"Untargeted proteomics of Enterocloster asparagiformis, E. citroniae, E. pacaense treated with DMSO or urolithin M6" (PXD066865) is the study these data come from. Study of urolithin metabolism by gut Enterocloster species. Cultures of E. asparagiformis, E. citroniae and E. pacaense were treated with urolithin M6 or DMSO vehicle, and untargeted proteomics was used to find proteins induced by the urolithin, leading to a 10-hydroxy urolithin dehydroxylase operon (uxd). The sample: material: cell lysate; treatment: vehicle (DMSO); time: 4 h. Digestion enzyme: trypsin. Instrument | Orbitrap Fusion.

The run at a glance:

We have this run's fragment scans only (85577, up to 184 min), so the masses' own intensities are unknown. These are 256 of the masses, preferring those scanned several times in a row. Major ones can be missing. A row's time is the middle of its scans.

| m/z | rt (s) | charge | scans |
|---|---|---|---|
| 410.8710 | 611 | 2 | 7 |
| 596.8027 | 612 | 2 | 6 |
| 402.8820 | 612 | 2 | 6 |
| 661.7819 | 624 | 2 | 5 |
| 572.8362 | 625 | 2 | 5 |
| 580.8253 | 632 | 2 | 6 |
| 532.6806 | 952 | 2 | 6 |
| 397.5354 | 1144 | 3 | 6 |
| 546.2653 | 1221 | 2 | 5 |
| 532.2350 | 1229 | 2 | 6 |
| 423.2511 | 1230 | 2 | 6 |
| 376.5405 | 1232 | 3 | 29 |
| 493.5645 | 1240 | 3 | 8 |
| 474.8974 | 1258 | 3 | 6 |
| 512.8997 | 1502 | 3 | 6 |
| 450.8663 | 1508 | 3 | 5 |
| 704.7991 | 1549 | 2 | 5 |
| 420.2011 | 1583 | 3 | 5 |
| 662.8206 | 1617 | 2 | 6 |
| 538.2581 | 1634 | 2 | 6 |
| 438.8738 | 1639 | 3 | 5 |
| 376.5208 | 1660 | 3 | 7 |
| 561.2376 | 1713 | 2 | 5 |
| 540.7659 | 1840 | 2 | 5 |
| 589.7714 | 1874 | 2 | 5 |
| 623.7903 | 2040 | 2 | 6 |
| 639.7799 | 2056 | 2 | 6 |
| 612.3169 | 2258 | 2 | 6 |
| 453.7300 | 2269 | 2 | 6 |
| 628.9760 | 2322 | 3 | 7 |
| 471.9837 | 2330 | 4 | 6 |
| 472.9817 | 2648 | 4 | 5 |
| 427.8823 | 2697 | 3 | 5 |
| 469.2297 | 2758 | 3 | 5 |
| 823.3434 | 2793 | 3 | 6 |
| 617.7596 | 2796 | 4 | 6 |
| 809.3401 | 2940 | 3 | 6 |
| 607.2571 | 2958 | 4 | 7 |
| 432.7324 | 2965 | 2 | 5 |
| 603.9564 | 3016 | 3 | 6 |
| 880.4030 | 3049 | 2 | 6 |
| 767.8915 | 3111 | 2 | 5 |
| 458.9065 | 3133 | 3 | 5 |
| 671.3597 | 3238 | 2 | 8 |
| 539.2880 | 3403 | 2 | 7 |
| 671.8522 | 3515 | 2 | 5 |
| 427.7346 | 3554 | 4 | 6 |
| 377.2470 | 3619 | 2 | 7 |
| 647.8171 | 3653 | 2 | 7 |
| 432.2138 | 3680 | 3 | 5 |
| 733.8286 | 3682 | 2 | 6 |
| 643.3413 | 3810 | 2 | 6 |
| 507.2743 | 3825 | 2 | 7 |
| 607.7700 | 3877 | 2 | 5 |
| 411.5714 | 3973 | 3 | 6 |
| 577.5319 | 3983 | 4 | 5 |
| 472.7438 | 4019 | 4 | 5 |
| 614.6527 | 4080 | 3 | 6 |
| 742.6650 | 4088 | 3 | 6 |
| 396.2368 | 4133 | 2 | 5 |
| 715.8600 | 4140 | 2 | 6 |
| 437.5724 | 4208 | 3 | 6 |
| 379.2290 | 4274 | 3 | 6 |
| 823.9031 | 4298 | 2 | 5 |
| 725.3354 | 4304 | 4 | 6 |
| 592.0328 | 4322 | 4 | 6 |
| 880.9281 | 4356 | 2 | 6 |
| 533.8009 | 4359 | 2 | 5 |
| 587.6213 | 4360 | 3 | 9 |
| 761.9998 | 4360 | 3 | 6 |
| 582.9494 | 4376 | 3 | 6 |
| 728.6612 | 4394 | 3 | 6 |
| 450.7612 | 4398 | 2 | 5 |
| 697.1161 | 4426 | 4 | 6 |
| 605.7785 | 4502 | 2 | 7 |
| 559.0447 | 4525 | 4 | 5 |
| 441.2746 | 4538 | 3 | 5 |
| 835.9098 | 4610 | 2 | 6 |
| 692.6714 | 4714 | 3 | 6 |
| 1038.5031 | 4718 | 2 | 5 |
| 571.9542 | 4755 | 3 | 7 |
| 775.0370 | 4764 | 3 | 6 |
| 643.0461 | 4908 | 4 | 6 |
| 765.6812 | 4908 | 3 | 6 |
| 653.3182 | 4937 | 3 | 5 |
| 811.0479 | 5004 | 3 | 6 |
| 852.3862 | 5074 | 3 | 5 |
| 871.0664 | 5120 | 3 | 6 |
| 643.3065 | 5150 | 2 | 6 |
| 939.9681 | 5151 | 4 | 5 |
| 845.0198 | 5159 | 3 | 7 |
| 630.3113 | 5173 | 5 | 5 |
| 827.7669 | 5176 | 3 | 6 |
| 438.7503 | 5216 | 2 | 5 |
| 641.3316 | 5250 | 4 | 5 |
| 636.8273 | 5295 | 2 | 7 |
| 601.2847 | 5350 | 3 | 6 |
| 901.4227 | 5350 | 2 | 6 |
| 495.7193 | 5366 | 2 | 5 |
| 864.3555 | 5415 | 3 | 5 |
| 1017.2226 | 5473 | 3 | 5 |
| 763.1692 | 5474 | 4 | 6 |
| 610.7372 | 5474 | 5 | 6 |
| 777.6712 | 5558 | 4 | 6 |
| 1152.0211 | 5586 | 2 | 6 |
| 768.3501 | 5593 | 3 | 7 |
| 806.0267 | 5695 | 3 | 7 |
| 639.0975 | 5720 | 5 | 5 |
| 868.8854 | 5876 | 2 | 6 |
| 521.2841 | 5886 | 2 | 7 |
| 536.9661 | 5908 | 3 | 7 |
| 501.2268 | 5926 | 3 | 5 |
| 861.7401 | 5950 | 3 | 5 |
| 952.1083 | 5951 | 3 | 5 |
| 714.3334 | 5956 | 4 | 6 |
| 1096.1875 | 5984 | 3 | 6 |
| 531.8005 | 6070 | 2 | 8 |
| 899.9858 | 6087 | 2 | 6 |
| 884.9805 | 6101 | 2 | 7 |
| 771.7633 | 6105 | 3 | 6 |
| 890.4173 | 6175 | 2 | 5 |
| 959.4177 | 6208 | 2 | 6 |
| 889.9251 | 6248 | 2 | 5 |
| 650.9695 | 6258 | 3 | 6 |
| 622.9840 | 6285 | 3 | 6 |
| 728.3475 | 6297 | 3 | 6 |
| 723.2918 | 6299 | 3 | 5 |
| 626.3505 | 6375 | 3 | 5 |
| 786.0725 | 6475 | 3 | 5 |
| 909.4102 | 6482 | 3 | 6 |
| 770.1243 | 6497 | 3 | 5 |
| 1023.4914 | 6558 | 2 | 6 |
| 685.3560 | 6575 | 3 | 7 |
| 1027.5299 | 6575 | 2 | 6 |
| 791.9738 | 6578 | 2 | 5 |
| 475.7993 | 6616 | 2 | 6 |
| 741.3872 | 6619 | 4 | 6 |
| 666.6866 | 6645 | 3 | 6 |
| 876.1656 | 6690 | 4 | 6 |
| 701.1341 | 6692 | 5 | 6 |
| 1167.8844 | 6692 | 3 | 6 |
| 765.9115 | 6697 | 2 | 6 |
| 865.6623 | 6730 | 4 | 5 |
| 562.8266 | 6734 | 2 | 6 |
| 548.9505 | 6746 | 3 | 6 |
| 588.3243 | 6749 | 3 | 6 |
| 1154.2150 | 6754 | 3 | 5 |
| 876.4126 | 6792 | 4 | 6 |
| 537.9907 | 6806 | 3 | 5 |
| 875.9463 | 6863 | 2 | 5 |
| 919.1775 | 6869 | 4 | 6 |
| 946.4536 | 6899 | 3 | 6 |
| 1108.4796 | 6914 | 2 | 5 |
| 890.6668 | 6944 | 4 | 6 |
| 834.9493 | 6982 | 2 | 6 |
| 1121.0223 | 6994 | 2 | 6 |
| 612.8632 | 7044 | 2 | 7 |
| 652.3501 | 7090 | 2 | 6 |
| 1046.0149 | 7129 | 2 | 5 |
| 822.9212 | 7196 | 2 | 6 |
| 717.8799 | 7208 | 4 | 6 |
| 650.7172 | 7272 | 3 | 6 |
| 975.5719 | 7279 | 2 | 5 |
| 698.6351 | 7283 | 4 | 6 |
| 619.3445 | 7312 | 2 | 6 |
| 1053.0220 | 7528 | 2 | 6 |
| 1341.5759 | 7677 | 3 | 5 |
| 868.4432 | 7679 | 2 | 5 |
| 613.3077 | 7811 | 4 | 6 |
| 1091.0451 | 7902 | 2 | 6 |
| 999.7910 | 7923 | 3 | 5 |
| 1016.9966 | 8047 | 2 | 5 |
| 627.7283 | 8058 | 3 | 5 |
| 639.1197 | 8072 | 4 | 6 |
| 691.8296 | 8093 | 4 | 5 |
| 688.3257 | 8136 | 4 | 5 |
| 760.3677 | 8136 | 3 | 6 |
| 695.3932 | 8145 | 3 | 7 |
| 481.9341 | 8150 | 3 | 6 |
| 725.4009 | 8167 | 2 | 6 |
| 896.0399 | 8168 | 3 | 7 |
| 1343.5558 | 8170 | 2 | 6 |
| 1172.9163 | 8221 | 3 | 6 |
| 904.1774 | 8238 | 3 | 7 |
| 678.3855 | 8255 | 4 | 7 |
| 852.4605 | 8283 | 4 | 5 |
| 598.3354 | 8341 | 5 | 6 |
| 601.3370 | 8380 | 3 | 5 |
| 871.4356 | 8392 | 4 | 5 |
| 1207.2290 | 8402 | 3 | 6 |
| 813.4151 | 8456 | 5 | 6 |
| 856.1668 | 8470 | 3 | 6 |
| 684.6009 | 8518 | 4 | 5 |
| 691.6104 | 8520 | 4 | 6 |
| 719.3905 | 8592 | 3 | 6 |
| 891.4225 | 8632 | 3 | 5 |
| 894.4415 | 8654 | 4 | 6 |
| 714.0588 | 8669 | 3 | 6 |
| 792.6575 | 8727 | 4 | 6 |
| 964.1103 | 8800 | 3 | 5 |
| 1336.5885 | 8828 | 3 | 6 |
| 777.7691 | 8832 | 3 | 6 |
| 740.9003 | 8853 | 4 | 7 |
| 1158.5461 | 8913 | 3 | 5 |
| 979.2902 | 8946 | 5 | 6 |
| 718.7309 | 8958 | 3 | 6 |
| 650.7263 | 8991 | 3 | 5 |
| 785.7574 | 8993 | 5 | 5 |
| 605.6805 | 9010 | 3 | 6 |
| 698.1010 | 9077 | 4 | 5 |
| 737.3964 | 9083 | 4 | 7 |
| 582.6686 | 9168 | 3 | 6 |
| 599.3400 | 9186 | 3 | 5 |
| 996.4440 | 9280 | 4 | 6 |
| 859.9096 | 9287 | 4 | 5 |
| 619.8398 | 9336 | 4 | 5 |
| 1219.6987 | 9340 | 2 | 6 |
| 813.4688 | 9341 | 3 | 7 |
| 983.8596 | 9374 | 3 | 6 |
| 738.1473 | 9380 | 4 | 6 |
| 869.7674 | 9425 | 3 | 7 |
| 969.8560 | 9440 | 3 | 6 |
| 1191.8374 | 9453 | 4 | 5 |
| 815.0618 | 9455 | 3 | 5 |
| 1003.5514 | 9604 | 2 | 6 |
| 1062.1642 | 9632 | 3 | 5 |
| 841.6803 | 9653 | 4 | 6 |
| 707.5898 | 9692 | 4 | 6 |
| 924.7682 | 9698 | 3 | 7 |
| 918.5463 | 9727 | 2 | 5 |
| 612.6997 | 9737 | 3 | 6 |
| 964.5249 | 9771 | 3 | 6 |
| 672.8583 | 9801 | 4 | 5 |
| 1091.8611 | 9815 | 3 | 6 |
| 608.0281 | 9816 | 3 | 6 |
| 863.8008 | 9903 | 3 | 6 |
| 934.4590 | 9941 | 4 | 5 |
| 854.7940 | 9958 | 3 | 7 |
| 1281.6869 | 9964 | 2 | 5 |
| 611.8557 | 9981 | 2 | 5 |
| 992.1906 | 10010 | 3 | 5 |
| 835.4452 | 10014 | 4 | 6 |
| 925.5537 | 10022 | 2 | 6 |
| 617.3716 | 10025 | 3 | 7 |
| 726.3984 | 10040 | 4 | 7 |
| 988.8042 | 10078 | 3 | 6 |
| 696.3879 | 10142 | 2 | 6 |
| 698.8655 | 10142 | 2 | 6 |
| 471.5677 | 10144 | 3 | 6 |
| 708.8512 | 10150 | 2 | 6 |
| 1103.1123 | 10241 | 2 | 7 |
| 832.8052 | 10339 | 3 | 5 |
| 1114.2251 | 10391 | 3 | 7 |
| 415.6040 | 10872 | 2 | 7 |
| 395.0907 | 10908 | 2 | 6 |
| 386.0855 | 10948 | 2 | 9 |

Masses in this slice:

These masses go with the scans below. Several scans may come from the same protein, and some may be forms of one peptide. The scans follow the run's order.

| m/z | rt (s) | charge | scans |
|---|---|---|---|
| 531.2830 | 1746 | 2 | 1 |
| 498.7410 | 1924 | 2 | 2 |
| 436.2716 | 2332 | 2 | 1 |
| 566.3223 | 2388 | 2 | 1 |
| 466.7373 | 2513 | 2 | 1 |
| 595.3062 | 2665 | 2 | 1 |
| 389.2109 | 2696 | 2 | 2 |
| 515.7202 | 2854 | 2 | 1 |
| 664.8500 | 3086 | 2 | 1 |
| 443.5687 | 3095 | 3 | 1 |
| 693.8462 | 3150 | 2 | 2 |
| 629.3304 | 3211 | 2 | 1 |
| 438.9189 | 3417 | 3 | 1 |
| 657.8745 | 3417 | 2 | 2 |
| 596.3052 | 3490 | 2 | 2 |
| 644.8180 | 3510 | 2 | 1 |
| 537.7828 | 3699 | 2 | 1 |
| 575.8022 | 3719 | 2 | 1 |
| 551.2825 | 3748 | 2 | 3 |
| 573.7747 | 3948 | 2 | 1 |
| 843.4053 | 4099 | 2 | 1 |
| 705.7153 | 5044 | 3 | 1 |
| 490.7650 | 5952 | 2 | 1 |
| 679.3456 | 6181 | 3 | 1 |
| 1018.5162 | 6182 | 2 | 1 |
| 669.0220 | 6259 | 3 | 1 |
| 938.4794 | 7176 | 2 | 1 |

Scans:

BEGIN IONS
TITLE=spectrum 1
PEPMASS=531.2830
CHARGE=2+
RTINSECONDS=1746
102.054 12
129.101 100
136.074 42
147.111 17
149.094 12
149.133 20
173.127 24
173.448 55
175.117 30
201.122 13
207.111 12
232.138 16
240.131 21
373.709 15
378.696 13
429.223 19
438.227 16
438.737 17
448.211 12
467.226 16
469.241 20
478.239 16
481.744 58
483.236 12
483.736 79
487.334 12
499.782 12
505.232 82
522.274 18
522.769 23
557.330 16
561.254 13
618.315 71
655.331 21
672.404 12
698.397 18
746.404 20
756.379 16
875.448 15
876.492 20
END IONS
Peptide candidates:
  VSEKLGSEGR - almost certain
Matched peaks:
102.054  imm. E
175.117  y(1)
232.138  y(2)
373.709  y(7)++
429.223  y(8)-H2O++
438.227  y(8)++
448.211  y(4)
481.744  y(9)++
505.232  y(5)
522.274  precursor-H2O++
522.769  precursor-NH3++
557.330  b(5)
618.315  y(6)
746.404  y(7)
875.448  y(8)

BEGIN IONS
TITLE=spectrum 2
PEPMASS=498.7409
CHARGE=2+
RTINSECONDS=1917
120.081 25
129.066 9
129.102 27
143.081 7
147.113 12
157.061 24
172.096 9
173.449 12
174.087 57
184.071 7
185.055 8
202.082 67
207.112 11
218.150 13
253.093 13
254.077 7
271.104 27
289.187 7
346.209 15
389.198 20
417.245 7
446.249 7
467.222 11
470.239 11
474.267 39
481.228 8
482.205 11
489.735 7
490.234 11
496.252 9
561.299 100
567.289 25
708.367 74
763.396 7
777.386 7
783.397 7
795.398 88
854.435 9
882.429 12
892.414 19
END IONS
Peptide candidates:
  NSSFSGAGAAK - almost certain
Matched peaks:
120.081  imm. F
129.066  int. GA
129.102  y(1)-H2O
143.081  int. AA
147.113  y(1)
174.087  a(2)
184.071  b(2)-H2O
185.055  b(2)-NH3
202.082  b(2)
218.150  y(2)
271.104  b(3)-H2O
289.187  y(3)
346.209  y(4)
389.198  y(9)-H2O++
417.245  y(5)
474.267  y(6)
489.735  precursor-H2O++
561.299  y(7)
708.367  y(8)
777.386  y(9)-H2O
795.398  y(9)
882.429  y(10)

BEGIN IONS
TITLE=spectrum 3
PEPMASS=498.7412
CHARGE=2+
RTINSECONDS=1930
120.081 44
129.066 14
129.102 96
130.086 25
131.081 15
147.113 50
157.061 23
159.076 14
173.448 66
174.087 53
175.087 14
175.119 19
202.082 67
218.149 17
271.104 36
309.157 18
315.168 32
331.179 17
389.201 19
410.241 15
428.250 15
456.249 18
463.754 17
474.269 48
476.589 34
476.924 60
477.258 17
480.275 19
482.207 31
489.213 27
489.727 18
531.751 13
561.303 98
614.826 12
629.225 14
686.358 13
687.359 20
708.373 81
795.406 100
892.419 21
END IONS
The same precursor as scan 2 and at about the same time. The peaks in common include that scan's b(2), y(1), y(2), y(6), y(7), y(8) and y(9).
Peptide candidates:
  NSSFSGAGAAK - almost certain
Matched peaks:
120.081  imm. F
129.066  int. GA
129.102  y(1)-H2O
130.086  y(1)-NH3
147.113  y(1)
174.087  a(2)
202.082  b(2)
218.149  y(2)
271.104  b(3)-H2O
389.201  y(9)-H2O++
474.269  y(6)
489.727  precursor-H2O++
561.303  y(7)
708.373  y(8)
795.406  y(9)

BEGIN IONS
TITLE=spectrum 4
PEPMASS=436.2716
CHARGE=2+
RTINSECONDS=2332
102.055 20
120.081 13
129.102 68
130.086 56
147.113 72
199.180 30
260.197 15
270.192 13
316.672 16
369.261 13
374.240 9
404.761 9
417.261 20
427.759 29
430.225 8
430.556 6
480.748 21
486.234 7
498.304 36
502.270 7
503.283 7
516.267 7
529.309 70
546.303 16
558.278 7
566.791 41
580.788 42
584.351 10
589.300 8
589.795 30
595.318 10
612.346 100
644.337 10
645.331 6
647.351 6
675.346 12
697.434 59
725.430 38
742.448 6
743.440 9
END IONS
Peptide candidates:
  RVLENLK - highly likely
Matched peaks:
102.055  imm. E
129.102  y(1)-H2O
130.086  y(1)-NH3
147.113  y(1)
260.197  y(2)
369.261  b(3)
374.240  y(3)
427.759  precursor-NH3++
498.304  b(4)
503.283  y(4)
584.351  a(5)
595.318  b(5)-NH3
612.346  b(5)
697.434  a(6)
725.430  b(6)

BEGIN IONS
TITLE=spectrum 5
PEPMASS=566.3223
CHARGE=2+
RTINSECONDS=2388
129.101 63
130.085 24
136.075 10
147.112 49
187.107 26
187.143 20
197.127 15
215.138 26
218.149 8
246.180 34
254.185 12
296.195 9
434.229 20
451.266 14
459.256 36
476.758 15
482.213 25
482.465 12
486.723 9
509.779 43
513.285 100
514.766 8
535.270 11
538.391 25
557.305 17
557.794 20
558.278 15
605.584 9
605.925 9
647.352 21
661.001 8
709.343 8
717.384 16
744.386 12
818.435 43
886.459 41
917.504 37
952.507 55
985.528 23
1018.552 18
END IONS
Peptide candidates:
  ITVTGREEVK - almost certain
Matched peaks:
129.101  y(1)-H2O
130.085  y(1)-NH3
147.112  y(1)
187.143  a(2)
197.127  b(2)-H2O
215.138  b(2)
246.180  y(2)
296.195  b(3)-H2O
459.256  y(8)++
509.779  y(9)++
717.384  y(6)
818.435  y(7)
886.459  b(8)
917.504  y(8)
985.528  b(9)
1018.552  y(9)

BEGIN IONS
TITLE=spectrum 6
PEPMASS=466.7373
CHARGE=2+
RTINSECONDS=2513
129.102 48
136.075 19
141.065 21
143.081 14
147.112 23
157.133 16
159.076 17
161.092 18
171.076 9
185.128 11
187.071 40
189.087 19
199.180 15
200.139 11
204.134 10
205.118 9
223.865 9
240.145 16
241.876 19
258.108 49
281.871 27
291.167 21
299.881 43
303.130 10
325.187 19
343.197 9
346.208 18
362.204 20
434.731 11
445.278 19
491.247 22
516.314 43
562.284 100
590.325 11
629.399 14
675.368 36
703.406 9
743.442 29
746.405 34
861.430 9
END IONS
Peptide candidates:
  ADALAEASGK - almost certain
Matched peaks:
129.102  y(1)-H2O
147.112  y(1)
157.133  int. AL-CO
159.076  a(2)
185.128  int. AL
187.071  b(2)
204.134  y(2)
258.108  b(3)
291.167  y(3)
362.204  y(4)
491.247  y(5)
562.284  y(6)
675.368  y(7)
746.405  y(8)
861.430  y(9)

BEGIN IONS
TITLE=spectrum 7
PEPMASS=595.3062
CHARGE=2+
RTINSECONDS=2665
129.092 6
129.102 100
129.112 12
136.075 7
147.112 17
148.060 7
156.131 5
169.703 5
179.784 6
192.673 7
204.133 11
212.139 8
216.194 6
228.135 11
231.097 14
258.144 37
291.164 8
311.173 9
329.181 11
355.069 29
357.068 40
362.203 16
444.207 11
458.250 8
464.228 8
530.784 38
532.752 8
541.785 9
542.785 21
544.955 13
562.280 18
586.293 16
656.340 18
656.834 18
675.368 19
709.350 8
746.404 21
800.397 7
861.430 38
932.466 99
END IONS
Against scan 6, the neutral mass is about 257.14 Da heavier. Shared peaks include that scan's y(1), y(2), y(3), y(4), y(6), y(7), y(8) and y(9). Moved by the same mass: that scan's b(2) to 444.207 (b(4) here).
Peptide candidates:
  AK[+58.0055]ADALAEASGK - more likely than not
Matched peaks:
129.102  y(1)-H2O
147.112  y(1)
204.133  y(2)
258.144  b(2)
291.164  y(3)
311.173  b(3)-H2O
329.181  b(3)
362.203  y(4)
444.207  b(4)
562.280  y(6)
586.293  precursor-H2O++
675.368  y(7)
746.404  y(8)
861.430  y(9)
932.466  y(10)

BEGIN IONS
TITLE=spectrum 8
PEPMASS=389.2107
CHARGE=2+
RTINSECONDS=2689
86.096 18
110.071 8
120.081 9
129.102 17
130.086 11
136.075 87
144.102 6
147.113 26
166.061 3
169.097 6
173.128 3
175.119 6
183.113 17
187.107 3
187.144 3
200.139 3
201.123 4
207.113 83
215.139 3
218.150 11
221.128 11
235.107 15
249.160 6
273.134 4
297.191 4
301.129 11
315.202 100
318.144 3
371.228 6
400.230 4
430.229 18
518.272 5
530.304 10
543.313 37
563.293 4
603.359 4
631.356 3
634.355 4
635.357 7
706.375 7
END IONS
Peptide candidates:
  AYIDPAK - almost certain
Matched peaks:
86.096  imm. L/I
129.102  y(1)-H2O
130.086  y(1)-NH3
136.075  imm. Y
147.113  y(1)
169.097  int. PA
200.139  y(2)-H2O
201.123  y(2)-NH3
207.113  a(2)
218.150  y(2)
235.107  b(2)
297.191  y(3)-H2O
315.202  y(3)
430.229  y(4)
543.313  y(5)
706.375  y(6)

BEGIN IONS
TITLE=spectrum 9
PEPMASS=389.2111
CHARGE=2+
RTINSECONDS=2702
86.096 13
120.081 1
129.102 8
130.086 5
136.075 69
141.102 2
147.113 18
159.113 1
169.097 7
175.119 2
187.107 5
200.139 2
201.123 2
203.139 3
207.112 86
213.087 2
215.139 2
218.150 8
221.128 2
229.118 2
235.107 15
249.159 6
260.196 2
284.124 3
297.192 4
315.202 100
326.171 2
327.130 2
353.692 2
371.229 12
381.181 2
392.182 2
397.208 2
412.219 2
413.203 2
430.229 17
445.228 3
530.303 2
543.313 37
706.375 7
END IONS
Same precursor as scan 8 and at about the same time. Shared peaks include that scan's b(2), y(1), y(2), y(3), y(4), y(5) and y(6).
Peptide candidates:
  AYIDPAK - almost certain
Matched peaks:
86.096  imm. L/I
129.102  y(1)-H2O
130.086  y(1)-NH3
136.075  imm. Y
141.102  int. PA-CO
147.113  y(1)
169.097  int. PA
200.139  y(2)-H2O
201.123  y(2)-NH3
207.112  a(2)
213.087  int. DP
218.150  y(2)
229.118  int. ID
235.107  b(2)
284.124  int. DPA
297.192  y(3)-H2O
315.202  y(3)
326.171  int. IDP
353.692  y(6)++
392.182  int. YID
397.208  int. IDPA
412.219  y(4)-H2O
413.203  y(4)-NH3
430.229  y(4)
543.313  y(5)
706.375  y(6)

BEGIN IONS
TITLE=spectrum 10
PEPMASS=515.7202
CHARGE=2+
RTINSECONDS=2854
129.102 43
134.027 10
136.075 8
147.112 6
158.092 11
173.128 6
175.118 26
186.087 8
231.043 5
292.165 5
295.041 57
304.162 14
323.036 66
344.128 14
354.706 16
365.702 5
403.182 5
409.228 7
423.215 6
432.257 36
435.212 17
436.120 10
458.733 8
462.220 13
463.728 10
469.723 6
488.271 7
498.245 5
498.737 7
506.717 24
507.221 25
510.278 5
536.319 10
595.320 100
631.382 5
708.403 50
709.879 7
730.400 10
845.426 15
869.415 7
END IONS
Peptide candidates:
  C[+58.0055]C[+58.0055]IYKER - highly likely
Matched peaks:
134.027  a(1)
136.075  imm. Y
158.092  y(1)-NH3
175.118  y(1)
292.165  int. YK
295.041  a(2)
304.162  y(2)
323.036  b(2)
354.706  y(5)++
432.257  y(3)
435.212  y(6)++
436.120  b(3)
506.717  precursor-H2O++
507.221  precursor-H2O++ 13C
595.320  y(4)
708.403  y(5)
869.415  y(6)

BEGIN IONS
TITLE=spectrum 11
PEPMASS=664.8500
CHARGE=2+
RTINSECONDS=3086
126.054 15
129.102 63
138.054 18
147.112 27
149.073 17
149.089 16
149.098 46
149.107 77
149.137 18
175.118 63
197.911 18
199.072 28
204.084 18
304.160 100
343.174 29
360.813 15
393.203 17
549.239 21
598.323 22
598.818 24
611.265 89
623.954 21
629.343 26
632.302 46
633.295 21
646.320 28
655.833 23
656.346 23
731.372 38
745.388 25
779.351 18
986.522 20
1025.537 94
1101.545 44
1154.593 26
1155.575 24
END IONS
Peptide candidates:
  ARDQLIGAAEER - almost certain
Matched peaks:
175.118  y(1)
304.160  y(2)
343.174  b(3)
629.343  y(11)++
632.302  y(6)
655.833  precursor-H2O++
656.346  precursor-NH3++
745.388  y(7)
986.522  y(9)
1025.537  b(10)
1101.545  y(10)
1154.593  b(11)

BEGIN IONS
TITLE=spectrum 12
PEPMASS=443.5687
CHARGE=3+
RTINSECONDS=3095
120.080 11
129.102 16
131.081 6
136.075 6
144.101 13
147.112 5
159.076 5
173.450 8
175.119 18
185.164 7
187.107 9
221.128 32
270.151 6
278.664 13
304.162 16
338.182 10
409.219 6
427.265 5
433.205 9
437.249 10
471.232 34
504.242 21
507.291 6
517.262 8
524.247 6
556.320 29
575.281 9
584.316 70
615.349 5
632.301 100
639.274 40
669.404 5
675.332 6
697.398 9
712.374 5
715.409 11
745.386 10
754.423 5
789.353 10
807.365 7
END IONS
Same neutral mass as scan 11, in a different charge state and at about the same time. Recurring here: scan 11's y(1), y(2), y(6) and y(7).
Peptide candidates:
  ARDQLIGAAEER - almost certain
Matched peaks:
175.119  y(1)
304.162  y(2)
433.205  y(3)
471.232  b(4)
504.242  y(4)
556.320  a(5)
575.281  y(5)
584.316  b(5)
632.301  y(6)
669.404  a(6)
697.398  b(6)
745.386  y(7)
754.423  b(7)

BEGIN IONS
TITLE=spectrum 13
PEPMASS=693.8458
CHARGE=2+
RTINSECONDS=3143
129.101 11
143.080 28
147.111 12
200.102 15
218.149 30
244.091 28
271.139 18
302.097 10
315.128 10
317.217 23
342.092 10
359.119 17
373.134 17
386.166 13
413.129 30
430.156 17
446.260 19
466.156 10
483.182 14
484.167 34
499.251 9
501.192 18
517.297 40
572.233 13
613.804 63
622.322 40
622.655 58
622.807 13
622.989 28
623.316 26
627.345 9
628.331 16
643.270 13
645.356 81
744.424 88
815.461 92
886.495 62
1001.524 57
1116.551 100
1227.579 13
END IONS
Peptide candidates:
  AAQDDAAVQAEVAK - almost certain
Matched peaks:
129.101  y(1)-H2O
143.080  b(2)
147.111  y(1)
200.102  int. AQ
218.149  y(2)
244.091  int. QD
271.139  b(3)
302.097  int. DDA
315.128  int. AQD
317.217  y(3)
359.119  int. QDD
373.134  int. DDAA
386.166  b(4)
430.156  int. AQDD
446.260  y(4)
483.182  b(5)-H2O
484.167  b(5)-NH3
501.192  b(5)
517.297  y(5)
572.233  b(6)
613.804  y(12)-H2O++
622.807  y(12)++
627.345  y(6)-H2O
628.331  y(6)-NH3
643.270  b(7)
645.356  y(6)
744.424  y(7)
815.461  y(8)
886.495  y(9)
1001.524  y(10)
1116.551  y(11)
1227.579  y(12)-NH3

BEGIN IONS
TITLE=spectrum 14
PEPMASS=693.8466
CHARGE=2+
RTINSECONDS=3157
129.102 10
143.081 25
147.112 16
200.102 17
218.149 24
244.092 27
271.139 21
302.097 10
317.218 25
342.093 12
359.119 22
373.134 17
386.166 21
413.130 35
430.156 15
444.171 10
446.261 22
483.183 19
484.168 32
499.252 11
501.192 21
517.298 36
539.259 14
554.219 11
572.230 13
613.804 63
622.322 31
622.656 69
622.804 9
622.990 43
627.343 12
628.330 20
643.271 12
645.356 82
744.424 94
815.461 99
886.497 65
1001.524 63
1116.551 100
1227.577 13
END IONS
The same precursor as scan 13 and at about the same time. The peaks in common include scan 13's y(5), y(6), y(7), y(8), y(9), y(10), y(11) and y(12)++.
Peptide candidates:
  AAQDDAAVQAEVAK - almost certain
Matched peaks:
129.102  y(1)-H2O
143.081  b(2)
147.112  y(1)
200.102  int. AQ
218.149  y(2)
244.092  int. QD
271.139  b(3)
302.097  int. DDA
317.218  y(3)
359.119  int. QDD
373.134  int. DDAA
386.166  b(4)
430.156  int. AQDD
446.261  y(4)
483.183  b(5)-H2O
484.168  b(5)-NH3
501.192  b(5)
517.298  y(5)
554.219  b(6)-H2O
572.230  b(6)
613.804  y(12)-H2O++
622.804  y(12)++
627.343  y(6)-H2O
628.330  y(6)-NH3
643.271  b(7)
645.356  y(6)
744.424  y(7)
815.461  y(8)
886.497  y(9)
1001.524  y(10)
1116.551  y(11)
1227.577  y(12)-NH3

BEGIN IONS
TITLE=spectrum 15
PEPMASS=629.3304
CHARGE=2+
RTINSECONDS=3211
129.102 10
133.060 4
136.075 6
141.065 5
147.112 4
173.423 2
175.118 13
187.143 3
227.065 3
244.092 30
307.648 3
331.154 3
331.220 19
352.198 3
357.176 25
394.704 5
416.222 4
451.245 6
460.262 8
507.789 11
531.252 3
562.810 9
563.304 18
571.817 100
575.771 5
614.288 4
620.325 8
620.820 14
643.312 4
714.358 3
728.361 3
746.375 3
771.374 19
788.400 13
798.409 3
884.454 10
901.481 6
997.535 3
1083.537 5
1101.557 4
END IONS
Peptide candidates:
  DQLIGAAEERR - almost certain
Matched peaks:
175.118  y(1)
227.065  b(2)-NH3
244.092  b(2)
331.220  y(2)
357.176  b(3)
394.704  y(7)++
451.245  y(8)++
460.262  y(3)
507.789  y(9)++
562.810  y(10)-H2O++
563.304  y(10)-NH3++
571.817  y(10)++
620.325  precursor-H2O++
620.820  precursor-NH3++
643.312  y(5)-NH3
714.358  y(6)-NH3
771.374  y(7)-NH3
788.400  y(7)
884.454  y(8)-NH3
901.481  y(8)
997.535  y(9)-NH3
1083.537  b(10)

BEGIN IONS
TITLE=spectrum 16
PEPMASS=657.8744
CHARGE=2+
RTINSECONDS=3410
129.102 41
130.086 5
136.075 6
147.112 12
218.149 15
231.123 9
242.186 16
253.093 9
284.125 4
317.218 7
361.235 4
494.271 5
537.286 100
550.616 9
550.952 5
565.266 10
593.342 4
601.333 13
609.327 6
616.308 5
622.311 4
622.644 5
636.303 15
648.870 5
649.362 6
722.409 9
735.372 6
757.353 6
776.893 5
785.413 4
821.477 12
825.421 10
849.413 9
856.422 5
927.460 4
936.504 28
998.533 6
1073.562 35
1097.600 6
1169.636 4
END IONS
Peptide candidates:
  LKHDVLYEVAK - almost certain
Matched peaks:
129.102  y(1)-H2O
130.086  y(1)-NH3
136.075  imm. Y
147.112  y(1)
218.149  y(2)
242.186  b(2)
253.093  int. HD
317.218  y(3)
361.235  b(3)-H2O
494.271  b(4)
537.286  y(9)++
593.342  b(5)
601.333  y(10)++
609.327  y(5)
648.870  precursor-H2O++
649.362  precursor-NH3++
722.409  y(6)
821.477  y(7)
936.504  y(8)
998.533  b(8)
1073.562  y(9)
1097.600  b(9)

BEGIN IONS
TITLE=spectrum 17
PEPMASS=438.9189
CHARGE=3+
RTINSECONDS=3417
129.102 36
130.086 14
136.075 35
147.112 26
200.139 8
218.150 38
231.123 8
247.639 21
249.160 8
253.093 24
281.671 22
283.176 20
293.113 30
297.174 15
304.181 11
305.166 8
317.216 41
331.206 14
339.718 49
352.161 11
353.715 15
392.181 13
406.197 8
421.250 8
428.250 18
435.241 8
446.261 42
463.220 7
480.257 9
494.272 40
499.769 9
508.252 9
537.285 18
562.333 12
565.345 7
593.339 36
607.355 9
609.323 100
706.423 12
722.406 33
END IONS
Same neutral mass as scan 16, at another charge and at about the same time. Recurring here: that scan's b(4), b(5), y(1), y(2), y(3), y(5), y(6) and y(9)++.
Peptide candidates:
  LKHDVLYEVAK - almost certain
Matched peaks:
129.102  y(1)-H2O
130.086  y(1)-NH3
136.075  imm. Y
147.112  y(1)
200.139  y(2)-H2O
218.150  y(2)
247.639  b(4)++
253.093  int. HD
293.113  int. YE
297.174  b(5)++
305.166  y(5)++
317.216  y(3)
352.161  int. HDV
353.715  b(6)++
392.181  int. YEV
406.197  int. LYE
428.250  y(4)-H2O
446.261  y(4)
463.220  int. YEVA
480.257  int. KHDV
494.272  b(4)
499.769  b(8)++
537.285  y(9)++
565.345  a(5)
593.339  b(5)
609.323  y(5)
706.423  b(6)
722.406  y(6)

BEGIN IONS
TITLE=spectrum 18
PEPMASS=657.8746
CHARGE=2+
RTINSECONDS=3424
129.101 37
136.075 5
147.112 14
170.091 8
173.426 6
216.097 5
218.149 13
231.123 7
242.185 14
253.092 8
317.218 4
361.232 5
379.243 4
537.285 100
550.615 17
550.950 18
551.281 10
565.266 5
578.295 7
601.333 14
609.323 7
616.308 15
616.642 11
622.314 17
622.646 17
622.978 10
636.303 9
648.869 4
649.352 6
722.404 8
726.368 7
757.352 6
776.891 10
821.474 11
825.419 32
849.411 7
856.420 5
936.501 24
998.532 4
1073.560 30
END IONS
Same neutral mass as scan 17, in a different charge state and at about the same time. The peaks in common include that scan's y(1), y(2), y(3), y(5), y(6) and y(9)++.
Peptide candidates:
  LKHDVLYEVAK - almost certain
Matched peaks:
129.101  y(1)-H2O
136.075  imm. Y
147.112  y(1)
218.149  y(2)
242.185  b(2)
253.092  int. HD
317.218  y(3)
361.232  b(3)-H2O
379.243  b(3)
537.285  y(9)++
601.333  y(10)++
609.323  y(5)
648.869  precursor-H2O++
649.352  precursor-NH3++
722.404  y(6)
821.474  y(7)
936.501  y(8)
998.532  b(8)
1073.560  y(9)

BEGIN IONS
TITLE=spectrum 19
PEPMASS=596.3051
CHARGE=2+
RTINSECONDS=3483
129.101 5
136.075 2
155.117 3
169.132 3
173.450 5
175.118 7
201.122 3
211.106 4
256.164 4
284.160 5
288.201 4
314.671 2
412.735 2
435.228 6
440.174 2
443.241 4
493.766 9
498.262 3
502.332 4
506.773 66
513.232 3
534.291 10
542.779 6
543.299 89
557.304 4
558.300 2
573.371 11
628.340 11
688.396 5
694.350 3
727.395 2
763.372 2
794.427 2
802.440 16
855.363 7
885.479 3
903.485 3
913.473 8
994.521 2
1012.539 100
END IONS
Peptide candidates:
  [+42.0106]-M[+15.9949]VTNDATILR - highly likely
Matched peaks:
175.118  y(1)
288.201  y(2)
443.241  y(8)-H2O++
502.332  y(4)
573.371  y(5)
688.396  y(6)
802.440  y(7)
885.479  y(8)-H2O
903.485  y(8)

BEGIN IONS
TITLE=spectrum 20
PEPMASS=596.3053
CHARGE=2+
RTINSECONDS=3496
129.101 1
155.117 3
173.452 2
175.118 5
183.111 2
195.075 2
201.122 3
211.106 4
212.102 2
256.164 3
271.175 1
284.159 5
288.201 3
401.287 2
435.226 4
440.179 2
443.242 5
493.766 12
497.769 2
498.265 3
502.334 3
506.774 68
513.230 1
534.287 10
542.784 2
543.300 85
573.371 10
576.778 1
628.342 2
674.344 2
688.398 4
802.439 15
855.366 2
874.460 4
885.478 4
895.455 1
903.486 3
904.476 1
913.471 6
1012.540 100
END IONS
Same precursor as scan 19 and at about the same time. Recurring here: that scan's y(1), y(2), y(4), y(5), y(6), y(7) and y(8).
Peptide candidates:
  [+42.0106]-M[+15.9949]VTNDATILR - highly likely
Matched peaks:
175.118  y(1)
271.175  y(2)-NH3
288.201  y(2)
401.287  y(3)
443.242  y(8)-H2O++
502.334  y(4)
573.371  y(5)
688.398  y(6)
802.439  y(7)
885.478  y(8)-H2O
903.486  y(8)

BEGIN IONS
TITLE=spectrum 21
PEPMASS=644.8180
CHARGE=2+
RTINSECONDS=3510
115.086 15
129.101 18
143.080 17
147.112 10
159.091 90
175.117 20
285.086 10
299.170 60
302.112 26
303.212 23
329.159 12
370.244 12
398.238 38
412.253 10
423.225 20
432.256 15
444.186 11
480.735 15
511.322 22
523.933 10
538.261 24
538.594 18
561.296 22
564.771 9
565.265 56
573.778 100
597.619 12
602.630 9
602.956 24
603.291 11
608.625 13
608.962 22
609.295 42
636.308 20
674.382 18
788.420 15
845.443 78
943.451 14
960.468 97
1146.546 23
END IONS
Peptide candidates:
  AAWDGNLEEKR - almost certain
Matched peaks:
115.086  a(2)
143.080  b(2)
159.091  imm. W
175.117  y(1)
302.112  int. WD
303.212  y(2)
329.159  b(3)
423.225  y(7)++
432.256  y(3)
444.186  b(4)
480.735  y(8)++
561.296  y(4)
564.771  y(9)-H2O++
565.265  y(9)-NH3++
573.778  y(9)++
609.295  y(10)++
674.382  y(5)
788.420  y(6)
845.443  y(7)
943.451  y(8)-NH3
960.468  y(8)
1146.546  y(9)

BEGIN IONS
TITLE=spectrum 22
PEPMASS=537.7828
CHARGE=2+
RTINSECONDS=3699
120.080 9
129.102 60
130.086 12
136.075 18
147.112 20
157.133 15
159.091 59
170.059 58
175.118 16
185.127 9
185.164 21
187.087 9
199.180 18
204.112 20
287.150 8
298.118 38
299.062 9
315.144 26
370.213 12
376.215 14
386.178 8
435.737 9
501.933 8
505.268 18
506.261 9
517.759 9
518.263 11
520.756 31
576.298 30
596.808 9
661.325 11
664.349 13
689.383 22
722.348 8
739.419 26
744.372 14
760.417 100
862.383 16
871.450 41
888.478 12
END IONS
Peptide candidates:
  WQAIAESAAK - almost certain
Matched peaks:
129.102  y(1)-H2O
130.086  y(1)-NH3
147.112  y(1)
157.133  int. AI-CO
159.091  imm. W
185.127  int. AI
287.150  a(2)
298.118  b(2)-NH3
315.144  b(2)
376.215  y(4)
386.178  b(3)
435.737  y(9)-H2O++
505.268  y(5)
576.298  y(6)
689.383  y(7)
760.417  y(8)
871.450  y(9)-NH3
888.478  y(9)

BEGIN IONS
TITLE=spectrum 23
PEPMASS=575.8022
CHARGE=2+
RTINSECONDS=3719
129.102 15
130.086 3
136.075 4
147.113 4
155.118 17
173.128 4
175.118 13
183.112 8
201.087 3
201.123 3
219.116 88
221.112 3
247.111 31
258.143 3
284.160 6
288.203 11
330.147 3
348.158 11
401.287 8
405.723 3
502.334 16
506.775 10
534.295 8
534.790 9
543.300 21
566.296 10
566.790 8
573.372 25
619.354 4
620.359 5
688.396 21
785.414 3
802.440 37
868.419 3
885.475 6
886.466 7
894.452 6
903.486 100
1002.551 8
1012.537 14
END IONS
Peptide candidates:
  M[+15.9949]VTNDATILR via the M+1 peak - almost certain
Matched peaks:
173.128  int. VT-CO
175.118  y(1)
183.112  b(2)-CH4SO
201.123  int. VT
219.116  a(2)
247.111  b(2)
284.160  b(3)-CH4SO
288.203  y(2)
330.147  b(3)-H2O
348.158  b(3)
401.287  y(3)
502.334  y(4)
543.300  precursor-CH4SO++
566.296  precursor-H2O++
566.790  precursor-NH3++
573.372  y(5)
688.396  y(6)
785.414  y(7)-NH3
802.440  y(7)
885.475  y(8)-H2O
886.466  y(8)-NH3
903.486  y(8)
1002.551  y(9)

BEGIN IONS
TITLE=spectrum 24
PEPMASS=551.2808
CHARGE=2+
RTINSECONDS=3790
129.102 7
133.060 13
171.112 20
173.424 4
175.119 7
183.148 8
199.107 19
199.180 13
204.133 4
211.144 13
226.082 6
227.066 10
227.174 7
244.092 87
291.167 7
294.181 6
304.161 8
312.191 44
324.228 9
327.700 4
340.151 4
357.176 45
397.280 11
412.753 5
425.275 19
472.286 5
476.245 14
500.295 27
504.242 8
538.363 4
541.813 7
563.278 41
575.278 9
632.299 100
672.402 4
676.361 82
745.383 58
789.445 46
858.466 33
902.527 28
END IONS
Compared with scan 15, this peptide measures about 156.10 Da lighter. The peaks in common include scan 15's b(2), b(3) and y(1). Moved by the same mass: that scan's y(3) to 304.161 (y(2) here), y(7) to 632.299 (y(6) here), y(8) to 745.383 (y(7) here).
Peptide candidates:
  DQLIGAAEER - almost certain
Matched peaks:
171.112  int. IG
175.119  y(1)
199.180  int. LI-CO
226.082  b(2)-H2O
227.066  b(2)-NH3
227.174  int. LI
244.092  b(2)
304.161  y(2)
340.151  b(3)-NH3
357.176  b(3)
504.242  y(4)
575.278  y(5)
632.299  y(6)
745.383  y(7)
858.466  y(8)
Probably mixed in: TPLIISGQSGK, 2+, precursor 550.82. Ions: b(2) 199.107, y(2) 204.133, y(3) 291.167, b(3) 312.191, b(4) 425.275, y(5) 476.245, b(5) 538.363, y(6) 563.278, y(7) 676.361, y(8) 789.445, y(9) 902.527

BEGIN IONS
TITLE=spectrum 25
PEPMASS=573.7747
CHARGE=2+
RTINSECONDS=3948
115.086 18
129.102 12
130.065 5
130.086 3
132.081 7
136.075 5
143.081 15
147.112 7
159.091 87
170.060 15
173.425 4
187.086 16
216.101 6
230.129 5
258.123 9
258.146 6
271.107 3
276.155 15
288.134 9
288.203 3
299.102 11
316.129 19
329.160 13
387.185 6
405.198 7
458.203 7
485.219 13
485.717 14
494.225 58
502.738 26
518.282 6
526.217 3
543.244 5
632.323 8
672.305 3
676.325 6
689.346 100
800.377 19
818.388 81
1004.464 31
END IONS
Peptide candidates:
  AAWEGNLEEK - almost certain
Matched peaks:
115.086  a(2)
129.102  y(1)-H2O
130.086  y(1)-NH3
143.081  b(2)
147.112  y(1)
159.091  imm. W
230.129  int. AW-CO
258.123  int. AW
258.146  y(2)-H2O
276.155  y(2)
288.134  int. WE-CO
316.129  int. WE
329.160  b(3)
387.185  y(3)-H2O
405.198  y(3)
458.203  b(4)
494.225  y(8)-NH3++
502.738  y(8)++
518.282  y(4)
632.323  y(5)
689.346  y(6)
800.377  y(7)-H2O
818.388  y(7)
1004.464  y(8)

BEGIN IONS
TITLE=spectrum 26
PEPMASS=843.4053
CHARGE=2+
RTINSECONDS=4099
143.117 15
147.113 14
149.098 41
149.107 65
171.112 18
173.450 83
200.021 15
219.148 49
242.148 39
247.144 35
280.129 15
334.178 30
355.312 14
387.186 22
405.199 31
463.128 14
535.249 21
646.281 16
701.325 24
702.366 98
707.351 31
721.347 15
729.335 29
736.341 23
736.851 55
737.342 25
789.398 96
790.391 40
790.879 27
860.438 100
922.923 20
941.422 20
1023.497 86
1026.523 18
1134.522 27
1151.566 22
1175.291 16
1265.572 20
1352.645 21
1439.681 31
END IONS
Peptide candidates:
  VFSSNQYASPTVEEK - almost certain
Matched peaks:
147.113  y(1)
219.148  a(2)
247.144  b(2)
334.178  b(3)
387.186  y(3)-H2O
405.199  y(3)
535.249  b(5)
646.281  b(6)-NH3
702.366  y(6)
789.398  y(7)
860.438  y(8)
1023.497  y(9)
1134.522  y(10)-NH3
1151.566  y(10)
1352.645  y(12)
1439.681  y(13)

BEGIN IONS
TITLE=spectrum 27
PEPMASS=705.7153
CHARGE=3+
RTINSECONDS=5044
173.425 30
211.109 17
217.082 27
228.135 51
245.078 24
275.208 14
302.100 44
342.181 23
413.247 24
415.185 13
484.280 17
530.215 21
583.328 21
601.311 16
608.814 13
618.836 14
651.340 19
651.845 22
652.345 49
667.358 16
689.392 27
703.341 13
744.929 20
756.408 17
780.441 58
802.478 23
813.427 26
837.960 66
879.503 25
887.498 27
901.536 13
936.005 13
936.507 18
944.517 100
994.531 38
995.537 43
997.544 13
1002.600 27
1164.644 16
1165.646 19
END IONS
Peptide candidates:
  VQNVDAASNTITVIGKEEVK - highly likely
Matched peaks:
211.109  b(2)-NH3
228.135  b(2)
342.181  b(3)
689.392  y(6)
744.929  y(14)++
780.441  y(15)++
802.478  y(7)
837.960  y(16)++
887.498  y(17)++
901.536  y(8)
936.005  y(18)-NH3++
936.507  y(18)-NH3++ 13C
944.517  y(18)++
1002.600  y(9)

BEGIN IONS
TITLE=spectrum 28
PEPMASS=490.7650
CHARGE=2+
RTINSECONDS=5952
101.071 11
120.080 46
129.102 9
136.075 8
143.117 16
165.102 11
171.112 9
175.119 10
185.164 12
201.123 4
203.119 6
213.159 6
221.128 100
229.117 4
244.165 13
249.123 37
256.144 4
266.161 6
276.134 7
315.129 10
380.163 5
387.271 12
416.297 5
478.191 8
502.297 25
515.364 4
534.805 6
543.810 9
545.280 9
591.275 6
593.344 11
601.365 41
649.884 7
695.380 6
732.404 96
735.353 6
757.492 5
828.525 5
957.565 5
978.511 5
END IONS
Peptide candidates:
  TFMVDVIR - almost certain
Matched peaks:
120.080  imm. F
175.119  y(1)
185.164  int. VI-CO
213.159  int. VI
221.128  a(2)
249.123  b(2)
380.163  b(3)
387.271  y(3)
502.297  y(4)
601.365  y(5)
732.404  y(6)
Probably mixed in: ADQYLIFQPWDAHKPK, 4+, precursor 490.00. Ions: y(2) 244.165, b(3) 315.129, b(4) 478.191, b(5) 591.275, y(6) 695.380, y(8) 978.511

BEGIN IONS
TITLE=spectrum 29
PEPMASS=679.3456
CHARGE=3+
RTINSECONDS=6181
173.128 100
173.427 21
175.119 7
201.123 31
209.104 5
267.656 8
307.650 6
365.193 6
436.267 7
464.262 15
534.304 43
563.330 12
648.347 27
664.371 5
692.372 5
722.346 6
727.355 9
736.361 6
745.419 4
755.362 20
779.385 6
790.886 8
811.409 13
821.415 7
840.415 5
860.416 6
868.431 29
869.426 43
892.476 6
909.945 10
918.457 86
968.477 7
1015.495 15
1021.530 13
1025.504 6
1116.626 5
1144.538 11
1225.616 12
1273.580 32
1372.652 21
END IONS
Peptide candidates:
  SIVGVAHVEEFGYNPYVR - almost certain
Matched peaks:
173.128  a(2)
175.119  y(1)
201.123  b(2)
209.104  int. AH
267.656  y(4)++
365.193  int. GVAH
534.304  y(4)
648.347  y(5)
664.371  b(7)
755.362  y(12)++
790.886  y(13)++
811.409  y(6)
840.415  y(14)++
860.416  y(15)-NH3++
868.431  y(7)
892.476  b(9)
909.945  y(16)-NH3++
918.457  y(16)++
1015.495  y(8)
1021.530  b(10)
1144.538  y(9)
1225.616  b(12)
1273.580  y(10)
1372.652  y(11)

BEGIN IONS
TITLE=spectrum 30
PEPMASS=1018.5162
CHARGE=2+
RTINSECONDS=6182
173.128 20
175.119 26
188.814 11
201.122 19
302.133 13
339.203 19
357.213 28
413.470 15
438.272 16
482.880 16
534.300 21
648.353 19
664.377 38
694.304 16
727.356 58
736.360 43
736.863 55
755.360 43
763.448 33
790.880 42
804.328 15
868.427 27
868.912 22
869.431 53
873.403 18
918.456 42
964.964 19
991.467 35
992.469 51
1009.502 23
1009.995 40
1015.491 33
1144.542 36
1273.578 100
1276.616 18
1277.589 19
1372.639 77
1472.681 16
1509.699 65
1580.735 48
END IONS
The same neutral mass as scan 29, in a different charge state and at about the same time. Recurring here: that scan's y(7), y(8), y(9), y(10), y(11), y(12)++, y(13)++ and y(16)++.
Peptide candidates:
  SIVGVAHVEEFGYNPYVR - almost certain
Matched peaks:
173.128  a(2)
175.119  y(1)
201.122  b(2)
339.203  b(4)-H2O
357.213  b(4)
438.272  b(5)-H2O
534.300  y(4)
648.353  y(5)
664.377  b(7)
755.360  y(12)++
763.448  b(8)
790.880  y(13)++
868.427  y(7)
868.912  y(15)++
873.403  b(16)-NH3++
918.456  y(16)++
1009.502  precursor-H2O++
1009.995  precursor-NH3++
1015.491  y(8)
1144.542  y(9)
1273.578  y(10)
1372.639  y(11)
1509.699  y(12)
1580.735  y(13)

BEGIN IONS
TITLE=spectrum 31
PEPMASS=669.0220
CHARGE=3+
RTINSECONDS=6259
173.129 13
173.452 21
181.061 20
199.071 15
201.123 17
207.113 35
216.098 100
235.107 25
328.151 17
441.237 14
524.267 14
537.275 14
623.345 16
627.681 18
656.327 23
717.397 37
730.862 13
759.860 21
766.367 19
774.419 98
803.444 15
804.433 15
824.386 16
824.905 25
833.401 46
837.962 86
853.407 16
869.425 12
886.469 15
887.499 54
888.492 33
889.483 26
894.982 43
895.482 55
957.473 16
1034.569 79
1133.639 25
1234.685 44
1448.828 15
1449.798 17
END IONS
Peptide candidates:
  SQNPETITVFIGPC[+58.0055]IAKK via the M+1 peak - highly likely
Matched peaks:
173.129  int. TV-CO
199.071  b(2)-NH3
201.123  int. TV
216.098  b(2)
328.151  int. PET
441.237  int. PETI
717.397  y(6)
774.419  y(7)
837.962  y(15)++
853.407  b(8)-H2O
886.469  y(16)-NH3++
887.499  y(8)
894.982  y(16)++
895.482  y(16)++ 13C
1034.569  y(9)
1133.639  y(10)
1234.685  y(11)
1448.828  y(13)

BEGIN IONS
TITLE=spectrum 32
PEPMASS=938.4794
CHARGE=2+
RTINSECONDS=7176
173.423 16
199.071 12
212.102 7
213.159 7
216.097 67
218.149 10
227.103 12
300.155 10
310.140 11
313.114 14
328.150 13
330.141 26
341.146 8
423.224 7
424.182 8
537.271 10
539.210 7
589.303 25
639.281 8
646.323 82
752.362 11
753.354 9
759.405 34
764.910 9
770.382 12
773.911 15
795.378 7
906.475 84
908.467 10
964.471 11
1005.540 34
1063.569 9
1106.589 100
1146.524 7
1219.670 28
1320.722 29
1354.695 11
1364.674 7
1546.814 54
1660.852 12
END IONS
Peptide candidates:
  SQNPETITVFIGPC[+58.0055]IAK - highly likely
Matched peaks:
199.071  b(2)-NH3
212.102  int. NP
216.097  b(2)
218.149  y(2)
227.103  int. PE
310.140  int. PET-H2O
313.114  b(3)-NH3
328.150  int. PET
330.141  b(3)
341.146  int. NPE
539.210  b(5)-NH3
589.303  y(5)
646.323  y(6)
752.362  b(7)-H2O
759.405  y(7)
764.910  y(14)-H2O++
773.911  y(14)++
906.475  y(8)
1005.540  y(9)
1106.589  y(10)
1219.670  y(11)
1320.722  y(12)
1546.814  y(14)
1660.852  y(15)

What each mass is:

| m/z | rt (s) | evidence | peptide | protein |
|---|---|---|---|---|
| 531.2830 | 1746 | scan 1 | VSEKLGSEGR | glmM |
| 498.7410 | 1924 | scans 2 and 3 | NSSFSGAGAAK | Uncharacterized protein YggE (A0ABV2FSW7) |
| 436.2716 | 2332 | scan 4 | RVLENLK | a variant or close relative of Ferredoxin (A0A3E2VB68) |
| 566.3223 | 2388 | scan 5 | ITVTGREEVK | Uncharacterized protein YggE (A0ABV2FSW7) |
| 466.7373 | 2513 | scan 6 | ADALAEASGK | Uncharacterized protein YggE (A0ABV2FSW7) |
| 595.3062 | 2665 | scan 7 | AK[+58.0055]ADALAEASGK (uncertain) | Uncharacterized protein YggE (A0ABV2FSW7), if the peptide is right |
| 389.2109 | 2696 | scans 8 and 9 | AYIDPAK | a variant or close relative of Ferredoxin (A0A3E2VB68) |
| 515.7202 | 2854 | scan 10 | C[+58.0055]C[+58.0055]IYKER | Ferredoxin (A0A3E2VB68) |
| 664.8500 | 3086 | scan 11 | ARDQLIGAAEER | a variant or close relative of Ferredoxin (A0A3E2VB68) |
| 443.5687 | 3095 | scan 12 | ARDQLIGAAEER | a variant or close relative of Ferredoxin (A0A3E2VB68) |
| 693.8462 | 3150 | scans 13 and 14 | AAQDDAAVQAEVAK | glmM |
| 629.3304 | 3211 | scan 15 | DQLIGAAEERR | a variant or close relative of Ferredoxin (A0A3E2VB68) |
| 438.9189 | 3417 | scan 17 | LKHDVLYEVAK | Ferredoxin (A0A3E2VB68) |
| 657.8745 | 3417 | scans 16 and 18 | LKHDVLYEVAK | Ferredoxin (A0A3E2VB68) |
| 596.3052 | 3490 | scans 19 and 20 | [+42.0106]-M[+15.9949]VTNDATILR | Ferredoxin (A0A3E2VB68) |
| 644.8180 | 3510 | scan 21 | AAWDGNLEEKR | a variant or close relative of Ferredoxin (A0A3E2VB68) |
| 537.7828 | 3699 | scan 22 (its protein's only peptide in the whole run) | WQAIAESAAK | Ribosomal RNA small subunit methyltransferase E (A0ABV2G1J5) (rests on one peptide) |
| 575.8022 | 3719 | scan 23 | M[+15.9949]VTNDATILR via the M+1 peak | Ferredoxin (A0A3E2VB68) |
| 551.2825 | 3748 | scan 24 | DQLIGAAEER | a variant or close relative of Ferredoxin (A0A3E2VB68) |
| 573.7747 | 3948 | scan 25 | AAWEGNLEEK | Ferredoxin (A0A3E2VB68) |
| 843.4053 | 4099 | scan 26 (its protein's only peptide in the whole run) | VFSSNQYASPTVEEK | DNA-binding LacI/PurR family transcriptional regulator (A0A3E2VJC1) (rests on one peptide) |
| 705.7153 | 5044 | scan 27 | VQNVDAASNTITVIGKEEVK | a variant or close relative of Uncharacterized protein YggE (A0ABV2FSW7) |
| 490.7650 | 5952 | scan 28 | TFMVDVIR | Ferredoxin (A0A3E2VB68) |
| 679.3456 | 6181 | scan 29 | SIVGVAHVEEFGYNPYVR | Uncharacterized protein YggE (A0ABV2FSW7) |
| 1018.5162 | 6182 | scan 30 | SIVGVAHVEEFGYNPYVR | Uncharacterized protein YggE (A0ABV2FSW7) |
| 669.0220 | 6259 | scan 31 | SQNPETITVFIGPC[+58.0055]IAKK via the M+1 peak | a variant or close relative of Ferredoxin (A0A3E2VB68) |
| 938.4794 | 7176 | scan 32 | SQNPETITVFIGPC[+58.0055]IAK | a variant or close relative of Ferredoxin (A0A3E2VB68) |

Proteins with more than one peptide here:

- Scans 1, 13 and 14: 2 peptides of Phosphoglucosamine mutase (glmM, C0CU76, [Clostridium] asparagiforme). These scans cover residues 385-408 of its 450 residues.
- Scans 2, 3, 5, 6, 27, 29 and 30: 5 peptides of Uncharacterized protein YggE (ABID13_000759, A0ABV2FSW7, Enterocloster citroniae) or of its close relatives. Scan 7 may belong here too.
- Scans 4, 8, 9, 10, 11, 12, 15, 16, 17, 18, 19, 20, 21, 23, 24, 25, 28, 31 and 32: 13 peptides of Ferredoxin (ABID13_005700, A0A3E2VB68, Enterocloster citroniae) or of its close relatives.